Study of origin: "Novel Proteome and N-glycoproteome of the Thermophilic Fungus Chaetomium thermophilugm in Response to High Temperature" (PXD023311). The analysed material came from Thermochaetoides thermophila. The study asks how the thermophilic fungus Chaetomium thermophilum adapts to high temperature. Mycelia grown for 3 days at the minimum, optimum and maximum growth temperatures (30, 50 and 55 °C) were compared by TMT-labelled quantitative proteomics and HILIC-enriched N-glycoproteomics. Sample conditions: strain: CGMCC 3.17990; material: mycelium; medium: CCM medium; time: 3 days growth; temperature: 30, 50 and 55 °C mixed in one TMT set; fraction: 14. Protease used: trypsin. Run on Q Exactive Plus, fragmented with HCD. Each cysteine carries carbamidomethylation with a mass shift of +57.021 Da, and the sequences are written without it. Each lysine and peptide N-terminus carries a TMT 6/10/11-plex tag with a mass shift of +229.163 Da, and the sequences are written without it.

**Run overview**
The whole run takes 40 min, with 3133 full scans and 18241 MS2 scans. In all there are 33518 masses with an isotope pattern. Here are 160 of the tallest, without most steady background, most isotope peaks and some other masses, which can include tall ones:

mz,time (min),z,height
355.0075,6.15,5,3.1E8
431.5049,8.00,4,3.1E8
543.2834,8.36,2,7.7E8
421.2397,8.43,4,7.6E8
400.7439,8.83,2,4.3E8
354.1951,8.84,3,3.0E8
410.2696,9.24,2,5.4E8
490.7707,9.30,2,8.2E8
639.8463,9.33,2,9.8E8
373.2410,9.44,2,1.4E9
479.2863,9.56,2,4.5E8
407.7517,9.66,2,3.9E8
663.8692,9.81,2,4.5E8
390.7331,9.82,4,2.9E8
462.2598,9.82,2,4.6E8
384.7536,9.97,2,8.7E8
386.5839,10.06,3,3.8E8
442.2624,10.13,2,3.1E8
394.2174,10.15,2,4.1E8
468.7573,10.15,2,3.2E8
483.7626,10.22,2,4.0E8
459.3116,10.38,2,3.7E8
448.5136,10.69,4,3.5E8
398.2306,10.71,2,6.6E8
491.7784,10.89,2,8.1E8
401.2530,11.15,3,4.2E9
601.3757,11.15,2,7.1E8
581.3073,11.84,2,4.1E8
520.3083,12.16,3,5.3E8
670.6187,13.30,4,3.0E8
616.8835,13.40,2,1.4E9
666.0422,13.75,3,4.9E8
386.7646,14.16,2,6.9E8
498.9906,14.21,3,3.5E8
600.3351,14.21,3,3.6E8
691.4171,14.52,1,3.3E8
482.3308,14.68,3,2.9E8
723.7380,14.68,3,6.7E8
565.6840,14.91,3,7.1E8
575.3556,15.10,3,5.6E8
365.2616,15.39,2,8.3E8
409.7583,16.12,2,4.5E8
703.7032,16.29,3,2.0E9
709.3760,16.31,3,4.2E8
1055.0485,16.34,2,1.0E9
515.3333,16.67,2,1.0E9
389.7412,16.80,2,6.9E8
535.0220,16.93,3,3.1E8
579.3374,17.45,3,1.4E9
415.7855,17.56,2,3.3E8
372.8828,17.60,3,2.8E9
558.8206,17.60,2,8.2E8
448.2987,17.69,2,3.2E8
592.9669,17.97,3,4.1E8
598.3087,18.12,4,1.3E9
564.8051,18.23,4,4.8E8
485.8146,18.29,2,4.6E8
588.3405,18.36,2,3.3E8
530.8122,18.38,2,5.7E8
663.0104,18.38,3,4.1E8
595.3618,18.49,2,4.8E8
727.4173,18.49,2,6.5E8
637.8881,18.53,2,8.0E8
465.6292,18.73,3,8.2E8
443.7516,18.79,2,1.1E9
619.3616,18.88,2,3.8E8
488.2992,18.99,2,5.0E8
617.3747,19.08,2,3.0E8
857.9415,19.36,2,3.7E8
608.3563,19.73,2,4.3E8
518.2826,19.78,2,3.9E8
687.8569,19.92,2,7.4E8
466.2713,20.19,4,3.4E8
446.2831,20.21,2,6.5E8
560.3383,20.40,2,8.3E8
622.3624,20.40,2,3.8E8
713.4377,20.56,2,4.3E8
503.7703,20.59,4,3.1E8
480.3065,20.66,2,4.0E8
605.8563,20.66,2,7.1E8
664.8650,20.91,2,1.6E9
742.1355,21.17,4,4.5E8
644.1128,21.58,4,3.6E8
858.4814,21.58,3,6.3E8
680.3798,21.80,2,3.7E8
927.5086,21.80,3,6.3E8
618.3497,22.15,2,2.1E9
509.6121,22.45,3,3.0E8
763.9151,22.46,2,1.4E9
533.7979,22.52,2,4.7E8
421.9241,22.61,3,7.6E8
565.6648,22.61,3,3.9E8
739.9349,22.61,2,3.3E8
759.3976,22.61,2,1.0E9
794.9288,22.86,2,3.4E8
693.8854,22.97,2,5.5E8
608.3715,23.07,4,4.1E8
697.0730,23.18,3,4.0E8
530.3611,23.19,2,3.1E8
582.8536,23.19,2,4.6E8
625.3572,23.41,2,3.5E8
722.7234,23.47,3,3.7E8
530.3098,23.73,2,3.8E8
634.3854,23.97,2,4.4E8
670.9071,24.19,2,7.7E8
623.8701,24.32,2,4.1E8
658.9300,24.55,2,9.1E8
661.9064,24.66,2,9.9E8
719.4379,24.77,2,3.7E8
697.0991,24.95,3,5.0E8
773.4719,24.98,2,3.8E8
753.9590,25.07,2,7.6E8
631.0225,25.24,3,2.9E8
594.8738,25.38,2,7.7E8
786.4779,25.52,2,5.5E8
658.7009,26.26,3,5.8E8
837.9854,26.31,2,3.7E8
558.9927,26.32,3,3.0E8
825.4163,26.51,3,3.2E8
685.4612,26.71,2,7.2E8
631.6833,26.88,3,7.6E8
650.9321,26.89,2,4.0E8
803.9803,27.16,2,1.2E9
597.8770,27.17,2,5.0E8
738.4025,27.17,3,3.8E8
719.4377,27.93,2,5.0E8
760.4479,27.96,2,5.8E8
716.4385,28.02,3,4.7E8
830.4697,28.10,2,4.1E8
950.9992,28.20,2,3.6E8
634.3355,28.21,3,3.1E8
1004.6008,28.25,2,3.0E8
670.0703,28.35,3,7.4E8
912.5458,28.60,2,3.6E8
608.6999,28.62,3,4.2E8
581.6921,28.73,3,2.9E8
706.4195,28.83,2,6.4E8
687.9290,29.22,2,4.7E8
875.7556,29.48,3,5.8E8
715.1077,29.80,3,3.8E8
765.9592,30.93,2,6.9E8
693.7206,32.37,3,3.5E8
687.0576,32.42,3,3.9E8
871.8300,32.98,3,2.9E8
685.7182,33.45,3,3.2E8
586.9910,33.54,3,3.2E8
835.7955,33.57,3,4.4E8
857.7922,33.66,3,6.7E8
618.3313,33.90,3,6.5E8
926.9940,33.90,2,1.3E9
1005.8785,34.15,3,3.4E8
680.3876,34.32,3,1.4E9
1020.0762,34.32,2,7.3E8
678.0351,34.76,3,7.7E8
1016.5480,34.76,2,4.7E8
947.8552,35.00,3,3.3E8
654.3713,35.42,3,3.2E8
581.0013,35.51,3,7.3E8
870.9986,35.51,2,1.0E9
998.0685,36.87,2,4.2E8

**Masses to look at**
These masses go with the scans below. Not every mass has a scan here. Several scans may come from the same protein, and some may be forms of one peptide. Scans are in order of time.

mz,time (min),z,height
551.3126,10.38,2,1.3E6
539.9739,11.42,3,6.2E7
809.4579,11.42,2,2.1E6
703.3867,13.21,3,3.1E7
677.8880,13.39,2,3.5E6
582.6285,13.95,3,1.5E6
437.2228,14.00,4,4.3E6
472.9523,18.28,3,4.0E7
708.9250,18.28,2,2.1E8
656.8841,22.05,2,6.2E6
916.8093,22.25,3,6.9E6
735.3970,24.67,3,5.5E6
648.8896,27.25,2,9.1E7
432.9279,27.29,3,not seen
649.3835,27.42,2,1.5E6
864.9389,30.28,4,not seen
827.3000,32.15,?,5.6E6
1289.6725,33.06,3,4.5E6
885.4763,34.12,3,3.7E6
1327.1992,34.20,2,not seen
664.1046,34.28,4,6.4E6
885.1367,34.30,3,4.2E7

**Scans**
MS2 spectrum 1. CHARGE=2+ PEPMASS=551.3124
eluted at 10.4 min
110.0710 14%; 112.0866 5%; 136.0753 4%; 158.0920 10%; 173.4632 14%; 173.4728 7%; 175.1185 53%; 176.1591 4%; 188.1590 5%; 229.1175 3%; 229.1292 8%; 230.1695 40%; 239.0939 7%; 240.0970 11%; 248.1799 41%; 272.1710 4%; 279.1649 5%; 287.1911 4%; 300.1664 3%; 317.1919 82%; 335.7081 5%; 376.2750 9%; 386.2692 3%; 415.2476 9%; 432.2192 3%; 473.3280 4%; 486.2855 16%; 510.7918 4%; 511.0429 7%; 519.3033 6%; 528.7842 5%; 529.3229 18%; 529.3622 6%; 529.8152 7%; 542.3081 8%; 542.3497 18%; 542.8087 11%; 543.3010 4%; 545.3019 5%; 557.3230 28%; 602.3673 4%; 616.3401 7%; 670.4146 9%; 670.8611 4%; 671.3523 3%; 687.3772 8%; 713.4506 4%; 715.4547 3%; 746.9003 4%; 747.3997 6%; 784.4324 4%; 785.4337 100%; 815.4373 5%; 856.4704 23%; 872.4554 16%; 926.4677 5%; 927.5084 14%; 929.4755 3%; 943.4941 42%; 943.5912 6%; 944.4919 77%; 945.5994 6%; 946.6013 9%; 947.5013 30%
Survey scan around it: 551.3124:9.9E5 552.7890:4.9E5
Best candidate: GQAALN[+0.9840]AAR [99%]
Interpreted peaks:
b6: 785.4337
y3: 317.1919
y1: 175.1185
whole tag: 230.1695
b4: 557.3230
b7: 856.4704
b3: 486.2855
b8: 927.5084
prec-H2O 2+ isotope: 542.8087
y1-NH3: 158.0920
b2: 415.2476
prec-H2O 2+: 542.3081
y7: 687.3772
y2-NH3: 229.1292
y6: 616.3401
imm(R-NH3): 112.0866
y5: 545.3019
y8: 815.4373
b1: 287.1911
y3-NH3: 300.1664
y4: 432.2192
int LN[+0.9840]: 229.1175

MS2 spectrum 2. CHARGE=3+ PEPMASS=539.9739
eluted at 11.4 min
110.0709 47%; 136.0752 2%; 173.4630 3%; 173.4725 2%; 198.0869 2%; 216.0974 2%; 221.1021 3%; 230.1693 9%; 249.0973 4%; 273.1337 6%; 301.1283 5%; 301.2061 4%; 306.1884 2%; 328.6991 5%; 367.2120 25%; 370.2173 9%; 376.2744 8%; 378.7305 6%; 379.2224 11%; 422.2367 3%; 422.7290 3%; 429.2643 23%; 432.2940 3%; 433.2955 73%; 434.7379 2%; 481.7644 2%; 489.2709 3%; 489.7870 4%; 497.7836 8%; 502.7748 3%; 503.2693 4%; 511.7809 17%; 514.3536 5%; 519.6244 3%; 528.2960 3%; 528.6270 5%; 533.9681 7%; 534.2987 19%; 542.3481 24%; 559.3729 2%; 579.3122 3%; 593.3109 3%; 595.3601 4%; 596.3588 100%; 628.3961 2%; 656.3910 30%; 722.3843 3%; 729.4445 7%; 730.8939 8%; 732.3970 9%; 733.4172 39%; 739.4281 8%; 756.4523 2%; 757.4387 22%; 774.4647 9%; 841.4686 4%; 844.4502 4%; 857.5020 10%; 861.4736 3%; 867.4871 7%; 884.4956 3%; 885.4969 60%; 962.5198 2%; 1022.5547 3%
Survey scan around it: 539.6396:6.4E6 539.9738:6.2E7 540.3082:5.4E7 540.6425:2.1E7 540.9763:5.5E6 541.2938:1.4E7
Best candidate: AQINTQHYGK [99%]
Interpreted peaks:
y3: 596.3588
y2: 433.2955
b6: 885.4969
imm(H): 110.0709
y4: 733.4172
b4: 656.3910
y4 2+: 367.2120
b3: 542.3481
b2: 429.2643
b5: 757.4387
prec-NH3 3+: 534.2987
b7 2+: 511.7809
a6: 857.5020
whole tag: 230.1693
b5-H2O: 739.4281
y1: 376.2744
b6-H2O: 867.4871
prec-H2O 3+: 533.9681
a5: 729.4445
int HY-CO: 273.1337
int HY: 301.1283
a3: 514.3536
y5-NH3: 844.4502
b7-NH3 2+: 503.2693
b1: 301.2061
y5: 861.4736
y5-NH3 2+: 422.7290
b8 2+: 593.3109
b7-H2O 2+: 502.7748
b7: 1022.5547
int NT-H2O: 198.0869
y6 2+: 481.7644
y6: 962.5198
a4: 628.3961
int NT: 216.0974
imm(Y): 136.0752

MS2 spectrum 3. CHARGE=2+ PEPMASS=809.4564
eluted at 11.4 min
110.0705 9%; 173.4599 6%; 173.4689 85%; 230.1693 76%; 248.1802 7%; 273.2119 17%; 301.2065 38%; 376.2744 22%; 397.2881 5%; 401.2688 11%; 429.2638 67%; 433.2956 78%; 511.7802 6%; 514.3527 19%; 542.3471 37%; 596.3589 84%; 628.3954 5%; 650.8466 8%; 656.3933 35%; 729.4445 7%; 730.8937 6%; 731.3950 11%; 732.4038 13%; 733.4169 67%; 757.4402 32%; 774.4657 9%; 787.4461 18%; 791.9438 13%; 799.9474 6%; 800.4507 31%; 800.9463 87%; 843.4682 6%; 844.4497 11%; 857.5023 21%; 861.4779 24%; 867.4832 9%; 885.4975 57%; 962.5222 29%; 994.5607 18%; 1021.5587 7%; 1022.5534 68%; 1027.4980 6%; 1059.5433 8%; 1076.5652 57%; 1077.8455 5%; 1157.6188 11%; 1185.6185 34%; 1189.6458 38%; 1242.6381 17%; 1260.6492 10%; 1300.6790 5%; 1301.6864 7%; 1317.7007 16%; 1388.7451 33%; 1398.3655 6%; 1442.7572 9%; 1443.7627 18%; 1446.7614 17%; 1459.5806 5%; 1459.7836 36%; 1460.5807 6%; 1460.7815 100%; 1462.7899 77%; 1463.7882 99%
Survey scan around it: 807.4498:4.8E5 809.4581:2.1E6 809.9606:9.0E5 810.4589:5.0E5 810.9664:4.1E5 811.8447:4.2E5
Same neutral mass as scan 2, in a different charge state and at about the same time. Shared peaks include that scan's b7, b7 2+, y1, y2, y3, y4, y5 and y6.
Best candidate: AQINTQHYGK [99%]
Interpreted peaks:
prec-NH3 2+: 800.9463
y3: 596.3589
y2: 433.2956
whole tag: 230.1693
b7: 1022.5534
b2: 429.2638
y4: 733.4169
y7: 1076.5652
b6: 885.4975
y8: 1189.6458
b1: 301.2065
b3: 542.3471
b4: 656.3933
b8: 1185.6185
b5: 757.4402
prec-H2O 2+: 800.4507
y6: 962.5222
y5: 861.4779
y1: 376.2744
a6: 857.5023
a3: 514.3527
a7: 994.5607
a1: 273.2119
b9: 1242.6381
y9: 1317.7007
a2: 401.2688
y5-NH3: 844.4497
a8: 1157.6188
b6-H2O: 867.4832
imm(H): 110.0705
y9-NH3 2+: 650.8466
y7-NH3: 1059.5433
y9-NH3 isotope: 1301.6864
a5: 729.4445
b7 2+: 511.7802
a4: 628.3954
y9-NH3: 1300.6790

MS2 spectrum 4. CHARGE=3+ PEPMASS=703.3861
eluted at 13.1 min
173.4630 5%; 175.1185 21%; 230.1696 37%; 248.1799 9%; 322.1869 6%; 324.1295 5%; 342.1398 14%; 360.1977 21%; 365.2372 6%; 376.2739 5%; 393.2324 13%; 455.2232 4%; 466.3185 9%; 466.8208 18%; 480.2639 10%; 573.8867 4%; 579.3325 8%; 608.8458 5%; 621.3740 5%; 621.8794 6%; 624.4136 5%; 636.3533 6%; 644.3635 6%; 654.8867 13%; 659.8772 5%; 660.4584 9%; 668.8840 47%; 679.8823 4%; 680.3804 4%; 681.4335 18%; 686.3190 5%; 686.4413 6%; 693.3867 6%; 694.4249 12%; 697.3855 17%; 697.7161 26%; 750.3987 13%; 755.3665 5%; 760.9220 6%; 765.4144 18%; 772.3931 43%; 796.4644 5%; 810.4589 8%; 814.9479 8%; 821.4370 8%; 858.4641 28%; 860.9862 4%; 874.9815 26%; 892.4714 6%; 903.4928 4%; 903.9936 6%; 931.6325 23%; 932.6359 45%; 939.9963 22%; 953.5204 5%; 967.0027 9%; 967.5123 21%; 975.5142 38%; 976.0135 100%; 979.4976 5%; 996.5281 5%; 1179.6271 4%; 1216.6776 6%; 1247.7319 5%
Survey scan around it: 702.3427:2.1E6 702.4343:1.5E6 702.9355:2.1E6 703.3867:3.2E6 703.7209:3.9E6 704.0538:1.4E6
Best candidate: YSVGNAASKPSVEGQR [99%]
Interpreted peaks:
b9 2+: 668.8840
y7: 772.3931
whole tag: 230.1696
y15 2+: 858.4641
b13 2+: 874.9815
prec-NH3 3+: 697.7161
y1: 175.1185
b15 2+: 967.5123
y3: 360.1977
y13 2+: 765.4144
prec-H2O 3+: 697.3855
b1: 393.2324
b5: 750.3987
b2: 480.2639
y14 2+: 814.9479
b6: 821.4370
b3: 579.3325
b12 2+: 810.4589
y9: 1216.6776
b14 2+ isotope: 903.9936
b11 2+: 760.9220
b4: 636.3533
b7: 892.4714
a1: 365.2372
y10 2+: 644.3635
y9 2+: 608.8458
b9-H2O 2+: 659.8772
y7-NH3: 755.3665
b8: 979.4976
y11 2+ isotope: 680.3804
y11 2+: 679.8823
b14 2+: 903.4928

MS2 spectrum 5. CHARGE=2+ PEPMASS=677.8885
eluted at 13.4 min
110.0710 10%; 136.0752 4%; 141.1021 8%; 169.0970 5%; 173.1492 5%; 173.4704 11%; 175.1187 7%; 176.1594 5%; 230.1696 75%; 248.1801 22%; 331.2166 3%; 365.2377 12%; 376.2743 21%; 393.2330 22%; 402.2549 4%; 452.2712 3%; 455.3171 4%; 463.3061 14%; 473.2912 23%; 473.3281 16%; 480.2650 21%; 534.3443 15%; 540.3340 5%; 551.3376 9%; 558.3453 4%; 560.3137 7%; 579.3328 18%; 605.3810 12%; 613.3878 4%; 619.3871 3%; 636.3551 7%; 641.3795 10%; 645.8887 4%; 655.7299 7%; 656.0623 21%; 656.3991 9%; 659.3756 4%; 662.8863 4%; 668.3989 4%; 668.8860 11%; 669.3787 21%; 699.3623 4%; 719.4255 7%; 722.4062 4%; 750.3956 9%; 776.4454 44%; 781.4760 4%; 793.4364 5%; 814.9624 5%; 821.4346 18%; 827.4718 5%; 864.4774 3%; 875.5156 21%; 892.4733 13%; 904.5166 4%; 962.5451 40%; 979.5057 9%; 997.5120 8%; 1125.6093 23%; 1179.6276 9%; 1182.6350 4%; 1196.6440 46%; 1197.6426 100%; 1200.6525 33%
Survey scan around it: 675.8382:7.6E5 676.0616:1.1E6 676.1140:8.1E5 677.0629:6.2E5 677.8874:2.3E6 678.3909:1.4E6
Compared with scan 4, this peptide measures about 753.37 Da lighter. Recurring here: scan 4's b1, b2, b3, b4, b5, b6, b7 and b8. Shifted by that mass: scan 4's y9 to 463.3061 (y2 here).
Best candidate: YSVGNAASK [99%]
Interpreted peaks:
whole tag: 230.1696
y6: 776.4454
y8: 962.5451
b1: 393.2330
b2: 480.2650
prec-NH3 2+: 669.3787
y7: 875.5156
y1: 376.2743
b6: 821.4346
b3: 579.3328
y3: 534.3443
y2: 463.3061
b7: 892.4733
a1: 365.2377
y4: 605.3810
prec-H2O 2+: 668.8860
b8: 979.5057
a3: 551.3376
b5: 750.3956
b4: 636.3551
y5: 719.4255
a6: 793.4364
a5: 722.4062
imm(Y): 136.0752
a7: 864.4774
a2: 452.2712

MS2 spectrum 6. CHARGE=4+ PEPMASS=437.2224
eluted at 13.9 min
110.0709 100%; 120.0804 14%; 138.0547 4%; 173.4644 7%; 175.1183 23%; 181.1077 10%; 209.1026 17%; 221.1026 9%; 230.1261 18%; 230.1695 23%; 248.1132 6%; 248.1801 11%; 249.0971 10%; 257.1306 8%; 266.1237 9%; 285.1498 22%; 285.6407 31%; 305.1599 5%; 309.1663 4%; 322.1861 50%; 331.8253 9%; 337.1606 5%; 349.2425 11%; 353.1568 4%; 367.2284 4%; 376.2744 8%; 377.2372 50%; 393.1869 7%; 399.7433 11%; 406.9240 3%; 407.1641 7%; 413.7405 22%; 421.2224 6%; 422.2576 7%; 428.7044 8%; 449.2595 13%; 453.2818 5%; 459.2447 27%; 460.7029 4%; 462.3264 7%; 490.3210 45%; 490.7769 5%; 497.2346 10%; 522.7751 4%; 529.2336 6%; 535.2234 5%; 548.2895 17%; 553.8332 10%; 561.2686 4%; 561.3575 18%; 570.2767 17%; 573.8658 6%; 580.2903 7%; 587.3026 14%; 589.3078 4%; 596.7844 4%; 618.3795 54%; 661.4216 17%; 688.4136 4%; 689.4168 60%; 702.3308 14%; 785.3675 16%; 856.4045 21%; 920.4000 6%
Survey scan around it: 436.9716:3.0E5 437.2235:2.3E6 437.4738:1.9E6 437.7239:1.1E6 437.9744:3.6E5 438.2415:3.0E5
Best candidate: FLAGAHAM[+15.9949]DQHFR [99%]
Interpreted peaks:
imm(H): 110.0709
b5: 689.4168
b4: 618.3795
b1: 377.2372
y2: 322.1861
b2: 490.3210
y4-NH3 2+: 285.6407
y3: 459.2447
y1: 175.1183
whole tag: 230.1695
b6 2+: 413.7405
y7-CH4SO: 856.4045
y3 2+: 230.1261
b3: 561.3575
int AH: 209.1026
a5: 661.4216
y4-NH3: 570.2767
y6-CH4SO: 785.3675
y5: 702.3308
y4: 587.3026
imm(F): 120.0804
b7 2+: 449.2595
a1: 349.2425
y8-CH4SO 2+: 497.2346
int AH-CO: 181.1077
int QH: 266.1237
y7-CH4SO 2+: 428.7044
a2: 462.3264
b9 2+: 580.2903
y7: 920.4000
y8 2+: 529.2336
prec-CH4SO 4+: 421.2224
int AGAH: 337.1606
y2-NH3: 305.1599
y8 3+: 353.1568
b8 2+: 522.7751
y7 2+: 460.7029

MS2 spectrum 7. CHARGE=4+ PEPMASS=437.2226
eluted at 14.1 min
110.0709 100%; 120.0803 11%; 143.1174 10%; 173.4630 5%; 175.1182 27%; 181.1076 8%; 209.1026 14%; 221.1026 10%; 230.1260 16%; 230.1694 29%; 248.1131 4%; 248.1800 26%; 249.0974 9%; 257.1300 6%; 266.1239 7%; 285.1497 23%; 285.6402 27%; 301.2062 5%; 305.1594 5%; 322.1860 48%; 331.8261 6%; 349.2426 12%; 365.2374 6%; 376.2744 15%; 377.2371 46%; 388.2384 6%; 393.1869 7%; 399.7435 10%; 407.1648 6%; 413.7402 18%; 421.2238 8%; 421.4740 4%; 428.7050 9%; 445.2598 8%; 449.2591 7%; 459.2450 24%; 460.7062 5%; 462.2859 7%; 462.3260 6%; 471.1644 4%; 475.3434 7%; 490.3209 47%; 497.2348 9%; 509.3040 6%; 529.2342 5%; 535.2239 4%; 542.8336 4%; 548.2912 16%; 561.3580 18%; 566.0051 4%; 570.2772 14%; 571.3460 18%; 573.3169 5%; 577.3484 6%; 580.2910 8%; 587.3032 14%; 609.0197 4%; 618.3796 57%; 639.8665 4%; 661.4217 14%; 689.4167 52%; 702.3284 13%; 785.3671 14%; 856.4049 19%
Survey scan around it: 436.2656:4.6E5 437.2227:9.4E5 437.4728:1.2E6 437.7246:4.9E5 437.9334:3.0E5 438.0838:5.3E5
The same precursor as scan 6 and at about the same time. Recurring here: that scan's y1, y2, y3, y3 2+, y4, y5, y7 2+ and y8 2+.
Best candidate: FLAGAHAM[+15.9949]DQHFR [99%]
Interpreted peaks:
imm(H): 110.0709
b4: 618.3796
b5: 689.4167
y2: 322.1860
b2: 490.3209
b1: 377.2371
whole tag: 230.1694
y1: 175.1182
y4-NH3 2+: 285.6402
y3: 459.2450
y7-CH4SO: 856.4049
b6 2+: 413.7402
b3: 561.3580
y3 2+: 230.1260
y4: 587.3032
int AH: 209.1026
y6-CH4SO: 785.3671
a5: 661.4217
y4-NH3: 570.2772
y5: 702.3284
a1: 349.2426
imm(F): 120.0803
y8-CH4SO 2+: 497.2348
y7-CH4SO 2+: 428.7050
prec-CH4SO 4+: 421.2238
int AH-CO: 181.1076
b9 2+: 580.2910
b7 2+: 449.2591
int QH: 266.1239
a2: 462.3260
y8 2+: 529.2342
y7 2+: 460.7062
y2-NH3: 305.1594
prec-CH4SO 4+ isotope: 421.4740
int HAM[+15.9949]D: 471.1644

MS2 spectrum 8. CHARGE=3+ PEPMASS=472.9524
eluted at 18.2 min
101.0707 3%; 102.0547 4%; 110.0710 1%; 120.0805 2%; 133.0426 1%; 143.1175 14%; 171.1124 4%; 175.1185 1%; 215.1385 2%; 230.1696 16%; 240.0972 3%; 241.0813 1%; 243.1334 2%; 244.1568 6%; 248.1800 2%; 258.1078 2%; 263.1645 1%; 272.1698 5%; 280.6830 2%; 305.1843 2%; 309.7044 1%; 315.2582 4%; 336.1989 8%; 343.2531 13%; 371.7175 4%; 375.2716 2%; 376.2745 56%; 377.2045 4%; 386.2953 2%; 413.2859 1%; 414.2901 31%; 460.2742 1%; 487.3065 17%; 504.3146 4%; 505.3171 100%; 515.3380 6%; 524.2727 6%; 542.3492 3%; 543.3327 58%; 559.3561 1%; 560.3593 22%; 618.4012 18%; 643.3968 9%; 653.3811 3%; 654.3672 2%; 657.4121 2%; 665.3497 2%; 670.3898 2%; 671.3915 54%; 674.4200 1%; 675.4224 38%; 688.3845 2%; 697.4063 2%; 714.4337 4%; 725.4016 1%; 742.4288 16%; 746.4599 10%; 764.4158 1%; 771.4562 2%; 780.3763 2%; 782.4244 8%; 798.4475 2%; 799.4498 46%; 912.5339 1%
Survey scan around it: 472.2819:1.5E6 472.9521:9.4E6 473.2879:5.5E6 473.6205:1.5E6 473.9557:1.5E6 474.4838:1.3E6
Best candidate: LAEQAGLEK [99%]
Interpreted peaks:
y2: 505.3171
b3: 543.3327
y1: 376.2745
b4: 671.3915
b6: 799.4498
y4: 675.4224
b2: 414.2901
y3: 618.4012
y2-H2O: 487.3065
whole tag: 230.1696
b5: 742.4288
int GL-CO: 143.1175
b1: 343.2531
y5: 746.4599
a4: 643.3968
b6-NH3: 782.4244
a3: 515.3380
y2-H2O 2+: 244.1568
int GL: 171.1124
imm(E): 102.0547
a1: 315.2582
a5: 714.4337
b4-H2O: 653.3811
imm(Q): 101.0707
int EQ-H2O: 240.0972
int LE-CO: 215.1385
y4-H2O: 657.4121
b4-NH3: 654.3672
a2: 386.2953
a6: 771.4562
int LE: 243.1334
int EQ: 258.1078
b5-NH3: 725.4016
b7: 912.5339
y3 2+: 309.7044

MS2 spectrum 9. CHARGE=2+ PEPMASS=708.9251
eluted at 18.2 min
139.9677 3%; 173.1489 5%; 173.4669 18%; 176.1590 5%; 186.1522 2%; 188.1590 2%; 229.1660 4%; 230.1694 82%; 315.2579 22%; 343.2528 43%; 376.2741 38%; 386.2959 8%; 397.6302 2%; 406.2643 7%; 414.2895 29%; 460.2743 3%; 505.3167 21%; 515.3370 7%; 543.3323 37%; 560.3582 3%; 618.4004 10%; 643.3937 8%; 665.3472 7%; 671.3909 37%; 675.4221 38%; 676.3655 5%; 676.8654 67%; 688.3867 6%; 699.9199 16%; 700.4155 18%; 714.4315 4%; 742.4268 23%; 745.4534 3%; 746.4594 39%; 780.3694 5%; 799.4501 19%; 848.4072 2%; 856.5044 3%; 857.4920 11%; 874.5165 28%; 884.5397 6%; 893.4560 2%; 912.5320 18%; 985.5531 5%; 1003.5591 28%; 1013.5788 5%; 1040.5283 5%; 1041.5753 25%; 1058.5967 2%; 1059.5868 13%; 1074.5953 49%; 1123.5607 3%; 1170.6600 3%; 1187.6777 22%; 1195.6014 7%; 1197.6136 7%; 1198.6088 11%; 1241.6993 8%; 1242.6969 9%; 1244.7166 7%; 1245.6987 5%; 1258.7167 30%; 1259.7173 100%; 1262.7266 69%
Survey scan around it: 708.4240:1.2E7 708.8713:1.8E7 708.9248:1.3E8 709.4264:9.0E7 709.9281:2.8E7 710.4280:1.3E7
The same neutral mass as scan 8, in a different charge state and at about the same time. The peaks in common include scan 8's b5, b6, b7, y1, y2, y3, y4 and y5.
Best candidate: LAEQAGLEK [99%]
Interpreted peaks:
whole tag: 230.1694
y8: 1074.5953
b1: 343.2528
y5: 746.4594
y1: 376.2741
y4: 675.4221
b3: 543.3323
b4: 671.3909
b2: 414.2895
y6: 874.5165
y7: 1003.5591
b8: 1041.5753
b5: 742.4268
a1: 315.2579
y2: 505.3167
b6: 799.4501
b7: 912.5320
prec-NH3 2+: 700.4155
prec-H2O 2+: 699.9199
y6-NH3: 857.4920
y3: 618.4004
a4: 643.3937
a2: 386.2959
a3: 515.3370
a7: 884.5397
y7-H2O: 985.5531
a8: 1013.5788
a5: 714.4315
y6-H2O: 856.5044
Probable co-eluting peptide: M[+15.9949]FIDCEK (2+), giving y3 665.3472, y4 780.3694, y5 893.4560, y6 1040.5283

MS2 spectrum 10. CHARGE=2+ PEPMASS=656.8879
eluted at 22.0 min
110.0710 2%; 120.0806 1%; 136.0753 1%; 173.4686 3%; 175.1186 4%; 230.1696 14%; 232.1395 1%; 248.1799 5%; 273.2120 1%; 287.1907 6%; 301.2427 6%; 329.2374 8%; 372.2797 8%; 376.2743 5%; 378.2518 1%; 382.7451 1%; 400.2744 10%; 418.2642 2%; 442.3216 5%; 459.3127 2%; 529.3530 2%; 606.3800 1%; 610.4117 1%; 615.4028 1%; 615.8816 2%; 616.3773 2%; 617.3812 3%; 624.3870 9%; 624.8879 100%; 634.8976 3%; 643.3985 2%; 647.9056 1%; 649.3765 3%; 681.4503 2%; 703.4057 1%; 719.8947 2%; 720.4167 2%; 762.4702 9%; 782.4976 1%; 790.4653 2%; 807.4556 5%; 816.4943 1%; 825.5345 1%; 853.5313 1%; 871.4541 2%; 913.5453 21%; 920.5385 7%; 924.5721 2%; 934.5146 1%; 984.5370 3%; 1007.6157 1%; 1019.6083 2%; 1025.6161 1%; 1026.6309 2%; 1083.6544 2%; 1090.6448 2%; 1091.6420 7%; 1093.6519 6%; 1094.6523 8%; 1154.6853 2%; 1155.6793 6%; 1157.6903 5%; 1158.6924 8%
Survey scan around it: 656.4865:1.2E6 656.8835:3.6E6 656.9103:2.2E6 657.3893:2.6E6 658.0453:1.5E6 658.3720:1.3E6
Best candidate: VLSNFM[+15.9949]K [90%]
Interpreted peaks:
prec-CH4SO 2+: 624.8879
whole tag: 230.1696
a5: 762.4702
b1: 329.2374
y6-CH4SO: 920.5385
a1: 301.2427
y5-CH4SO: 807.4556
y1: 376.2743
b2: 442.3216
y6: 984.5370
b4: 643.3985
b5: 790.4653
y2-CH4SO: 459.3127
b3: 529.3530
y5: 871.4541
a4: 615.4028
imm(F): 120.0806
y3-CH4SO: 606.3800

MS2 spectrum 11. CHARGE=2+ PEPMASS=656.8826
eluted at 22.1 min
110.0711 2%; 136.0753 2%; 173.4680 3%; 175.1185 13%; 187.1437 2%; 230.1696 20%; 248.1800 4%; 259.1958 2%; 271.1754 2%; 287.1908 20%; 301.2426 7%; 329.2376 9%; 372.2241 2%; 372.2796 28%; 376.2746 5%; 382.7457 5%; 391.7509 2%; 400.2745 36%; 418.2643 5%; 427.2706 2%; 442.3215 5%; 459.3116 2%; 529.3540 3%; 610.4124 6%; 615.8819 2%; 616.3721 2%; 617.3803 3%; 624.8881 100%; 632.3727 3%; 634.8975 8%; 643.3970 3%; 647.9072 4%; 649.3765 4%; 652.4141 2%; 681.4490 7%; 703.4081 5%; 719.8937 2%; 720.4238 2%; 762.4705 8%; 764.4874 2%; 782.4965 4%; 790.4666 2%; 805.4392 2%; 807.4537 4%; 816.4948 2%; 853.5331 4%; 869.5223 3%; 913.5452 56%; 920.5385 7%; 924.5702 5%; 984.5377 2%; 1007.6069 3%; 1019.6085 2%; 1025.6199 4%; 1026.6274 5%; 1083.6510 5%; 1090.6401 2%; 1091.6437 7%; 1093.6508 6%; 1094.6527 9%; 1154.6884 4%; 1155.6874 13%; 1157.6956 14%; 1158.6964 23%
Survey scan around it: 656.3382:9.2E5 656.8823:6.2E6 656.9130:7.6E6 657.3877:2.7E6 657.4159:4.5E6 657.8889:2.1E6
The same precursor as scan 10 and at about the same time. Shared peaks include that scan's b1, b2, b3, b4, b5, y1 and y6.
Best candidate: VLSNFM[+15.9949]K [90%]
Interpreted peaks:
prec-CH4SO 2+: 624.8881
whole tag: 230.1696
b1: 329.2376
a5: 762.4705
a1: 301.2426
y6-CH4SO: 920.5385
y1: 376.2746
b2: 442.3215
y5-CH4SO: 807.4537
b4: 643.3970
b3: 529.3540
b5: 790.4666
y2-CH4SO: 459.3116
y4-CH4SO: 720.4238
y6: 984.5377

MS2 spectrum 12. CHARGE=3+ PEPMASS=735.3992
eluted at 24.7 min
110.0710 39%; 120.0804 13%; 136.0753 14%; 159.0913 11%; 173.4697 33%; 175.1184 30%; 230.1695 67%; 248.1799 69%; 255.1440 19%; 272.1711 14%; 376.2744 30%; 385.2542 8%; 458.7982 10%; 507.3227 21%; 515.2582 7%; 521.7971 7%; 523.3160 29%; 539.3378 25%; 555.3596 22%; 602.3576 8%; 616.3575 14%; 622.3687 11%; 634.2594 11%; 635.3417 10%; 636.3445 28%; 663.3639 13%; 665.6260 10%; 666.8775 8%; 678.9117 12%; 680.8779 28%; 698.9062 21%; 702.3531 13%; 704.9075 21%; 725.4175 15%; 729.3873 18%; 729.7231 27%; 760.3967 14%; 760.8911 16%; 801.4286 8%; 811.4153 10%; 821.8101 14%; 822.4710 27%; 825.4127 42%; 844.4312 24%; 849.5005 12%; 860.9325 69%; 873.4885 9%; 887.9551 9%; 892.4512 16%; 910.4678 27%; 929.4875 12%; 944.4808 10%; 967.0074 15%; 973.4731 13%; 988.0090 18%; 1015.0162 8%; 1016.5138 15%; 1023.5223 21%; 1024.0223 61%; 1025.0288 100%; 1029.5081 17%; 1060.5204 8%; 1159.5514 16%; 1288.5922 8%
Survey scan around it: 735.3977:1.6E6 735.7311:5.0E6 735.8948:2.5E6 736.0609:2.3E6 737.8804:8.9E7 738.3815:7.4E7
Best candidate: SLKEEWECEAVLPR [99%]
Interpreted peaks:
b10 2+: 860.9325
whole tag: 230.1695
b9 2+: 825.4127
y1: 175.1184
b5 2+: 523.3160
b7 2+: 680.8779
prec-NH3 3+: 729.7231
b11 2+: 910.4678
y7: 844.4312
y5: 555.3596
y2-NH3: 255.1440
prec-H2O 3+: 729.3873
b8 2+: 760.8911
y9: 1159.5514
b12 2+: 967.0074
y2: 272.1711
b6 2+: 616.3575
y8: 973.4731
imm(W): 159.0913
b4 2+: 458.7982
y12 2+: 887.9551
y10: 1288.5922
y3: 385.2542

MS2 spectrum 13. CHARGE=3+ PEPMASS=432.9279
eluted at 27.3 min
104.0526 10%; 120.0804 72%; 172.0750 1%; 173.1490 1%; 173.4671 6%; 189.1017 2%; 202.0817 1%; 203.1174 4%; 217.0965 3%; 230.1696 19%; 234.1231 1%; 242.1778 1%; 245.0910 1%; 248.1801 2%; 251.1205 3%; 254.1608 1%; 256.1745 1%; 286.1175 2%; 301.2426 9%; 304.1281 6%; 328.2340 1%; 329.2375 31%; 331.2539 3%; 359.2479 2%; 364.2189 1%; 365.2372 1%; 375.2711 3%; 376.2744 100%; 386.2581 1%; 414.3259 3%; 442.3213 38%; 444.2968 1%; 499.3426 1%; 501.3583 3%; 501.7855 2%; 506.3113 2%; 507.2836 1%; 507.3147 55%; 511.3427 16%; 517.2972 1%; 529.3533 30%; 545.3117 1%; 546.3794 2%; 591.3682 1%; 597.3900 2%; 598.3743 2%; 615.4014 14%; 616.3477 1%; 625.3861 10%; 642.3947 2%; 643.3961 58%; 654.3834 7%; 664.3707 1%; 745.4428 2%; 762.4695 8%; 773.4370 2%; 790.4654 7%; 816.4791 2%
Relative to scan 11, the neutral mass is about 15.99 Da lighter. Recurring here: scan 11's b1, b2, b3, b4, b5 and y1.
Best candidate: VLSNFMK [99%]
Interpreted peaks:
y1: 376.2744
imm(F): 120.0804
b4: 643.3961
y2: 507.3147
b2: 442.3213
b1: 329.2375
b3: 529.3533
whole tag: 230.1696
b3-H2O: 511.3427
a4: 615.4014
imm(M): 104.0526
b4-H2O: 625.3861
a1: 301.2426
a5: 762.4695
b5: 790.4654
y3: 654.3834
a2: 414.3259
a3: 501.3583
b5-NH3: 773.4370
y1-NH3: 359.2479
y2 2+: 254.1608
int SN: 202.0817

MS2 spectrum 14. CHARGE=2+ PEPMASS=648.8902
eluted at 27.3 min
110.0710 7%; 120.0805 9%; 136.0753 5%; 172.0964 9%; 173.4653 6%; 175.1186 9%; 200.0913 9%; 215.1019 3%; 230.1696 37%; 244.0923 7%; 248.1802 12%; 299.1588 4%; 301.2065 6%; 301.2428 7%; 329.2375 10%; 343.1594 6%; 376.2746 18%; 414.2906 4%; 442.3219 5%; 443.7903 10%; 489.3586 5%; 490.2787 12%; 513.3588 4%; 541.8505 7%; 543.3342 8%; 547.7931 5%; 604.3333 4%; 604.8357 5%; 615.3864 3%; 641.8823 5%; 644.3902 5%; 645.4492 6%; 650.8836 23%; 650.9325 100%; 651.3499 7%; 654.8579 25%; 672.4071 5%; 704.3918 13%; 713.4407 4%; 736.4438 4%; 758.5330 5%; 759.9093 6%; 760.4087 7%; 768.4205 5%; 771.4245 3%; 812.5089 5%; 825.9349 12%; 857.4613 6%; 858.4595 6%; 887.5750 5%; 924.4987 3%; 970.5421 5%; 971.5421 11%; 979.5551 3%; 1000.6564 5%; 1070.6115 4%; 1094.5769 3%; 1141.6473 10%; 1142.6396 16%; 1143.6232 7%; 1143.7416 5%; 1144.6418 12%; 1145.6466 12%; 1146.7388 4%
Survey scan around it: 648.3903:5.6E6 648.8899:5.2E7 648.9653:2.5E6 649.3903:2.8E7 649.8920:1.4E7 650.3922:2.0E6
The same neutral mass as scan 13, in a different charge state and at about the same time. Recurring here: that scan's b1, b2 and y1.
Best candidate: VLSNFMK [90%]
Interpreted peaks:
whole tag: 230.1696
y1: 376.2746
b1: 329.2375
imm(F): 120.0805
a1: 301.2428
y4: 768.4205
b2: 442.3219

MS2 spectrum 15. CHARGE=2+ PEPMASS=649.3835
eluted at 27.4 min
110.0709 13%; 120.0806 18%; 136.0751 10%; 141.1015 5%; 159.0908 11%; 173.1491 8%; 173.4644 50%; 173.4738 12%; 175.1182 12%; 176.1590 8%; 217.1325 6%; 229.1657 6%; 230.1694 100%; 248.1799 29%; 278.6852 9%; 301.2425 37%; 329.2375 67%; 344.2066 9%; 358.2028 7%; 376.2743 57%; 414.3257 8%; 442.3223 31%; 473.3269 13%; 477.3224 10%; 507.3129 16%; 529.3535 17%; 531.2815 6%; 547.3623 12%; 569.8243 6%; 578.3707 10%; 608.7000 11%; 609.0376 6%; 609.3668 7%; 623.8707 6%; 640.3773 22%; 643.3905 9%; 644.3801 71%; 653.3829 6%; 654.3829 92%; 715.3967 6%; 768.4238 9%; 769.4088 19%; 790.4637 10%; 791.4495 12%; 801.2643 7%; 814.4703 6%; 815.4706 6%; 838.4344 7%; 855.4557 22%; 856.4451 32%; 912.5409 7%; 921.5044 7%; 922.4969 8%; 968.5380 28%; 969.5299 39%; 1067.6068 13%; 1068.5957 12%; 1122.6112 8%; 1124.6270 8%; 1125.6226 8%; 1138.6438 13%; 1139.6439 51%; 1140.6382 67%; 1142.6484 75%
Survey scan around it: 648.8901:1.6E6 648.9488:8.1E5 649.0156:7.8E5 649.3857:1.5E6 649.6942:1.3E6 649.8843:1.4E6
Relative to scan 14, this peptide measures about 0.99 Da heavier. The peaks in common include scan 14's b1, b2 and y1. Moved by the same mass: that scan's y4 to 769.4088.
Best candidate: VLSN[+0.9840]FMK [99%]
Interpreted peaks:
whole tag: 230.1694
y3: 654.3829
b4: 644.3801
b1: 329.2375
y1: 376.2743
y6: 969.5299
a1: 301.2425
y5: 856.4451
b2: 442.3223
prec-H2O 2+: 640.3773
y4: 769.4088
imm(F): 120.0806
b3: 529.3535
y2: 507.3129
b5: 791.4495
b6: 922.4969
a2: 414.3257
y5-H2O: 838.4344

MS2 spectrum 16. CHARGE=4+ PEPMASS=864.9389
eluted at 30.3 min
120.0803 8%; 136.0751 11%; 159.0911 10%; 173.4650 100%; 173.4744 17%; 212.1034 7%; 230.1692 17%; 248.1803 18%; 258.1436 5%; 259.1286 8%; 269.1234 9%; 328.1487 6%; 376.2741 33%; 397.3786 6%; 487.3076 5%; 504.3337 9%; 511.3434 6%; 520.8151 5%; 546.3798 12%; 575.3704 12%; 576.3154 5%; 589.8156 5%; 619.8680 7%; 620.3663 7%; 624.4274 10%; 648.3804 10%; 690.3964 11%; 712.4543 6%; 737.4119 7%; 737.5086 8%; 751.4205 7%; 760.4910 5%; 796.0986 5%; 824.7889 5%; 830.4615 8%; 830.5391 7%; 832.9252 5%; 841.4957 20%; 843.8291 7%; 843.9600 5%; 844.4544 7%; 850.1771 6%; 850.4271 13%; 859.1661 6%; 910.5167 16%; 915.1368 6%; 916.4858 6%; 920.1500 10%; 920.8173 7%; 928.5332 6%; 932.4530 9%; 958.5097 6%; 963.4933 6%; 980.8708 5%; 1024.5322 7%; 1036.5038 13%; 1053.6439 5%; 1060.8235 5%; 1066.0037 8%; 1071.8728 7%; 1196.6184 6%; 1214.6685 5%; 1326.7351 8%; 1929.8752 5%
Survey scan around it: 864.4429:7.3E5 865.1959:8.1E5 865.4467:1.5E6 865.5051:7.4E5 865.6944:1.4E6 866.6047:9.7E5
Best candidate: none found

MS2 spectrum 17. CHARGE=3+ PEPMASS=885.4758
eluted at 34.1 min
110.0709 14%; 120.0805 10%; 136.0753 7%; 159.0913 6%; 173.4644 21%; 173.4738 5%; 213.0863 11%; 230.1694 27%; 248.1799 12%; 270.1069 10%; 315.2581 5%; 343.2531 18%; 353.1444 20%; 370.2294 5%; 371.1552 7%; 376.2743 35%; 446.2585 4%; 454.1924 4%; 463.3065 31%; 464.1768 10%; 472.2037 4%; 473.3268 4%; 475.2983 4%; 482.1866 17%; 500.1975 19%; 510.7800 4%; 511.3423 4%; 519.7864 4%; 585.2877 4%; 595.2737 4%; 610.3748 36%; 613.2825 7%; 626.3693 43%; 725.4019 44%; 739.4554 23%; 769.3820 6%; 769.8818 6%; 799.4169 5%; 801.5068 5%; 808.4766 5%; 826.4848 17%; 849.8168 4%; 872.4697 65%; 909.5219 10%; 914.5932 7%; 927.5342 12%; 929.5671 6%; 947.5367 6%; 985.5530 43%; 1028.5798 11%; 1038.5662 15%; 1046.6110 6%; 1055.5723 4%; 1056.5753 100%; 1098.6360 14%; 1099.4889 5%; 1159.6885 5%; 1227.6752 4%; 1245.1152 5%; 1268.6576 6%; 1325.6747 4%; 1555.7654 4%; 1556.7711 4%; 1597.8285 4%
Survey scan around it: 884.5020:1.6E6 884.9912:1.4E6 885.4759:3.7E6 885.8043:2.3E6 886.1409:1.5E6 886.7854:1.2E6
Best candidate: LPADISTEPN[+0.9840]GTEILFDFSK at M+1 [90%]
Interpreted peaks:
b8: 1056.5753
y5: 872.4697
y4: 725.4019
y6: 985.5530
b4: 626.3693
y3: 610.3748
y1: 376.2743
y2: 463.3065
whole tag: 230.1694
b5: 739.4554
int PN[+0.9840]GTE: 500.1975
b1: 343.2531
b6: 826.4848
b8-H2O: 1038.5662
y7: 1098.6360
b7: 927.5342
int PN[+0.9840]: 213.0863
a8: 1028.5798
int PN[+0.9840]G: 270.1069
imm(F): 120.0805
b7-H2O: 909.5219
int PN[+0.9840]GT: 371.1552
int PN[+0.9840]GTEI: 613.2825
b10: 1268.6576
b6-H2O: 808.4766
a1: 315.2581
y12 2+: 799.4169
y12: 1597.8285
y8: 1227.6752
int PADIST: 585.2877
b13 isotope: 1556.7711
b3: 511.3423
b11: 1325.6747
b13: 1555.7654

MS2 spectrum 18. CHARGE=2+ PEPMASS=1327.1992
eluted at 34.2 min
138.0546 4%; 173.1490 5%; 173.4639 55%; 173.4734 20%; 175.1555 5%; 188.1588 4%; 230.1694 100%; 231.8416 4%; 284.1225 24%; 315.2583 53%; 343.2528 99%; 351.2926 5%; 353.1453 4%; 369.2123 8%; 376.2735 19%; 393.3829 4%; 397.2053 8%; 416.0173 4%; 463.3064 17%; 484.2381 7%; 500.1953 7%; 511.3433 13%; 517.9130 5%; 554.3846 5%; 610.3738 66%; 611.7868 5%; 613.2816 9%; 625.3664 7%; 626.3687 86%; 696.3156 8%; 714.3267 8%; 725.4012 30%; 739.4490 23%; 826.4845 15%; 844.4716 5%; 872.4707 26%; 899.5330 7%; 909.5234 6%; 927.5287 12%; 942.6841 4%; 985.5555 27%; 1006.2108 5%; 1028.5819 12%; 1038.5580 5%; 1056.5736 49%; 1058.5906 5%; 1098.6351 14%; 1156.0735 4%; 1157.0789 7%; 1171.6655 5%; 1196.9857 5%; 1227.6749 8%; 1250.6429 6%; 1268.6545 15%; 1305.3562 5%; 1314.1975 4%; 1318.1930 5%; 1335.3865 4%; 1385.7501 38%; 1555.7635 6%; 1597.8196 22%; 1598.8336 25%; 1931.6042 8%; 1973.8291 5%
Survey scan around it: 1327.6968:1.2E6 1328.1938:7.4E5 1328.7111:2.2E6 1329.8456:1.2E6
Best candidate: LPADISTEPN[+0.9840]GTEILFDFSK [99%]
Interpreted peaks:
whole tag: 230.1694
b1: 343.2528
b4: 626.3687
y3: 610.3738
a1: 315.2583
b8: 1056.5736
y10: 1385.7501
y4: 725.4012
y6: 985.5555
y5: 872.4707
y12 isotope: 1598.8336
int PAD: 284.1225
b5: 739.4490
y12: 1597.8196
y1: 376.2735
y2: 463.3064
b6: 826.4845
b10: 1268.6545
y7: 1098.6351
b3: 511.3433
a8: 1028.5819
b7: 927.5287
int PN[+0.9840]GTEI: 613.2816
y8: 1227.6749
int PADI: 397.2053
int PADIS: 484.2381
int PN[+0.9840]GTE: 500.1953
a7: 899.5330
b7-H2O: 909.5234
b13: 1555.7635
b10-H2O: 1250.6429
prec-H2O 2+: 1318.1930
b8-H2O: 1038.5580
y19 2+: 1156.0735

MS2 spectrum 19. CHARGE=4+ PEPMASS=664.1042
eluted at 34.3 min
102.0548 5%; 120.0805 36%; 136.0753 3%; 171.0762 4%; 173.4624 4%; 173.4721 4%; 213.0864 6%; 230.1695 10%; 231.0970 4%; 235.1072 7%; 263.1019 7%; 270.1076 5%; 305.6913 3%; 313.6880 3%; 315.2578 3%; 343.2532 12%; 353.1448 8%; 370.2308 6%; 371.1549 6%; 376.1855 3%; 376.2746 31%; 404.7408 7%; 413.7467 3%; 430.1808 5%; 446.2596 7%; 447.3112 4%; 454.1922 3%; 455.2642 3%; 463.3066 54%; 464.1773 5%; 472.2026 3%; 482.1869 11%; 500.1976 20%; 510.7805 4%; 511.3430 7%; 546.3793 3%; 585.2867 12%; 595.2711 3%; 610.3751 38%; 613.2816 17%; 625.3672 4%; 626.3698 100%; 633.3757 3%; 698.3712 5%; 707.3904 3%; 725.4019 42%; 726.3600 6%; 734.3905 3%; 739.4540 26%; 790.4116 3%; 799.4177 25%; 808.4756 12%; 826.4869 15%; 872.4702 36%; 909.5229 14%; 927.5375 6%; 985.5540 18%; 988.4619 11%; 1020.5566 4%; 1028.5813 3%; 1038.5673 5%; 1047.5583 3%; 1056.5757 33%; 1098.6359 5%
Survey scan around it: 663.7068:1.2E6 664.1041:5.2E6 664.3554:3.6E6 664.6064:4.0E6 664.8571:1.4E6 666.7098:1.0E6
The same neutral mass as scan 18, at another charge and at about the same time. The peaks in common include scan 18's b8, y1, y2, y3, y4, y5, y6 and y7.
Best candidate: LPADISTEPN[+0.9840]GTEILFDFSK [90%]
Interpreted peaks:
b4: 626.3698
y2: 463.3066
y4: 725.4019
y3: 610.3751
imm(F): 120.0805
y5: 872.4702
b8: 1056.5757
y1: 376.2746
b5: 739.4540
y12 2+: 799.4177
int PN[+0.9840]GTE: 500.1976
y6: 985.5540
int PN[+0.9840]GTEI: 613.2816
b6: 826.4869
b7-H2O: 909.5229
b6-H2O: 808.4756
b1: 343.2532
int PADIST: 585.2867
whole tag: 230.1695
b3: 511.3430
int FD: 263.1019
int FS: 235.1072
b7: 927.5375
int PN[+0.9840]: 213.0864
int PN[+0.9840]GT: 371.1549
b8-H2O: 1038.5673
y7: 1098.6359
int PN[+0.9840]G: 270.1076
imm(E): 102.0548
int TE: 231.0970
a8: 1028.5813
int LFD: 376.1855
y4-H2O: 707.3904
y12-H2O 2+: 790.4116
a1: 315.2578
y3 2+: 305.6913

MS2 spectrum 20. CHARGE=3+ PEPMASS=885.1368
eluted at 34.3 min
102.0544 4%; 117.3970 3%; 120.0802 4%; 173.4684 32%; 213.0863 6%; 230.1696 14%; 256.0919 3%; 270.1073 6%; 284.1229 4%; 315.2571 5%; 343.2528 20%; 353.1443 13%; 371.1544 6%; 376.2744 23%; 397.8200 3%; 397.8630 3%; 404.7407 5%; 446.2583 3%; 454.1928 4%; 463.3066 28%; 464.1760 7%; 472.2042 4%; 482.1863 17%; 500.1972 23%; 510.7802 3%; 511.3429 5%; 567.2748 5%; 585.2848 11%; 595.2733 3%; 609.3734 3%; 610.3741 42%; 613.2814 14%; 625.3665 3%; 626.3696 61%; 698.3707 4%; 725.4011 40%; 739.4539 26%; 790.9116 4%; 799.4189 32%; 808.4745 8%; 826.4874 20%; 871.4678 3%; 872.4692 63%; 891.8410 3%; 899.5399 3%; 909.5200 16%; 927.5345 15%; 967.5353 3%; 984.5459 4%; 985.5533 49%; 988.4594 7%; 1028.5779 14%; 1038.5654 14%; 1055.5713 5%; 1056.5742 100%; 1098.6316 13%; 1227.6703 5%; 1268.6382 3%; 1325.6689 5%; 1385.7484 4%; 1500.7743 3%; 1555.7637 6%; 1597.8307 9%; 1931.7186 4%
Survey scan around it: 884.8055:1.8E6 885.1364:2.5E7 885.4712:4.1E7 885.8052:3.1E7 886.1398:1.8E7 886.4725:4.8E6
Same neutral mass as scan 19, at another charge and at about the same time. Recurring here: scan 19's y1, y2, y3, y4, y5, y6, y7 and y12 2+.
Best candidate: LPADISTEPN[+0.9840]GTEILFDFSK [99%]
Interpreted peaks:
b8: 1056.5742
y5: 872.4692
b4: 626.3696
y6: 985.5533
y3: 610.3741
y4: 725.4011
y12 2+: 799.4189
y2: 463.3066
b5: 739.4539
y1: 376.2744
int PN[+0.9840]GTE: 500.1972
b1: 343.2528
b6: 826.4874
b7-H2O: 909.5200
b7: 927.5345
whole tag: 230.1696
int PN[+0.9840]GTEI: 613.2814
b8-H2O: 1038.5654
a8: 1028.5779
y7: 1098.6316
int PADIST: 585.2848
y12: 1597.8307
b6-H2O: 808.4745
int PN[+0.9840]: 213.0863
int PN[+0.9840]G: 270.1073
int PN[+0.9840]GT: 371.1544
b13: 1555.7637
b11: 1325.6689
a1: 315.2571
b3: 511.3429
y8: 1227.6703
imm(F): 120.0802
y10: 1385.7484
y12-NH3 2+: 790.9116
imm(E): 102.0544
int PAD: 284.1229
a7: 899.5399
y6-H2O: 967.5353
y11: 1500.7743

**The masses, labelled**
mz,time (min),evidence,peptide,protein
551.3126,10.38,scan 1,GQAALN[+0.9840]AAR,Multiprotein-bridging factor 1 (G0SDD5)
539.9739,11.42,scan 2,AQINTQHYGK,Proteasome subunit alpha type (G0S7I0)
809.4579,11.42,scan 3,AQINTQHYGK,Proteasome subunit alpha type (G0S7I0)
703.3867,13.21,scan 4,YSVGNAASKPSVEGQR,Multiprotein-bridging factor 1 (G0SDD5)
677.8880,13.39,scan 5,YSVGNAASK,Multiprotein-bridging factor 1 (G0SDD5)
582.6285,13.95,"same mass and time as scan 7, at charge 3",FLAGAHAM[+15.9949]DQHFR,Glucose-6-phosphate isomerase (G0S6P5)
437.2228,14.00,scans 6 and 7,FLAGAHAM[+15.9949]DQHFR,Glucose-6-phosphate isomerase (G0S6P5)
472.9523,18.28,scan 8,LAEQAGLEK,Glucose-6-phosphate isomerase (G0S6P5)
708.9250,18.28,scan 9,LAEQAGLEK,Glucose-6-phosphate isomerase (G0S6P5)
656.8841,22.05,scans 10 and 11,VLSNFM[+15.9949]K,Proteasome subunit alpha type (G0S7I0)
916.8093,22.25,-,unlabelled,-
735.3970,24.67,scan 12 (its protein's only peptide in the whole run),SLKEEWECEAVLPR,CIA1 (rests on one peptide)
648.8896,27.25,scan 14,VLSNFMK,Proteasome subunit alpha type (G0S7I0)
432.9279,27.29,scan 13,VLSNFMK,Proteasome subunit alpha type (G0S7I0)
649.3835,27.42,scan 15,VLSN[+0.9840]FMK,Proteasome subunit alpha type (G0S7I0)
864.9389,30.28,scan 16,unlabelled,-
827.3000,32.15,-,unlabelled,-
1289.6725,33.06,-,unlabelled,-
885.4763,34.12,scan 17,LPADISTEPN[+0.9840]GTEILFDFSK at M+1,Glucose-6-phosphate isomerase (G0S6P5)
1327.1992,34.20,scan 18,LPADISTEPN[+0.9840]GTEILFDFSK,Glucose-6-phosphate isomerase (G0S6P5)
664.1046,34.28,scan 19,LPADISTEPN[+0.9840]GTEILFDFSK,Glucose-6-phosphate isomerase (G0S6P5)
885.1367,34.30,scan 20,LPADISTEPN[+0.9840]GTEILFDFSK,Glucose-6-phosphate isomerase (G0S6P5)

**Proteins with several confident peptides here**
- Scans 1, 4 and 5: 3 peptides of Multiprotein-bridging factor 1 (CTHT_0051400, G0SDD5, Chaetomium thermophilum). These scans cover residues 29-37 and 49-64 of its 162 residues.
- Scans 2, 3, 10, 11, 13, 14 and 15: 2 peptides of Proteasome subunit alpha type (CTHT_0028210, G0S7I0, Chaetomium thermophilum). These scans cover residues 72-78 and 105-114 of its 251 residues.
- Scans 6, 7, 8, 9, 17, 18, 19 and 20: 3 peptides of Glucose-6-phosphate isomerase (CTHT_0035120, G0S6P5, Chaetomium thermophilum). These scans cover residues 46-65, 79-87 and 307-319 of its 562 residues.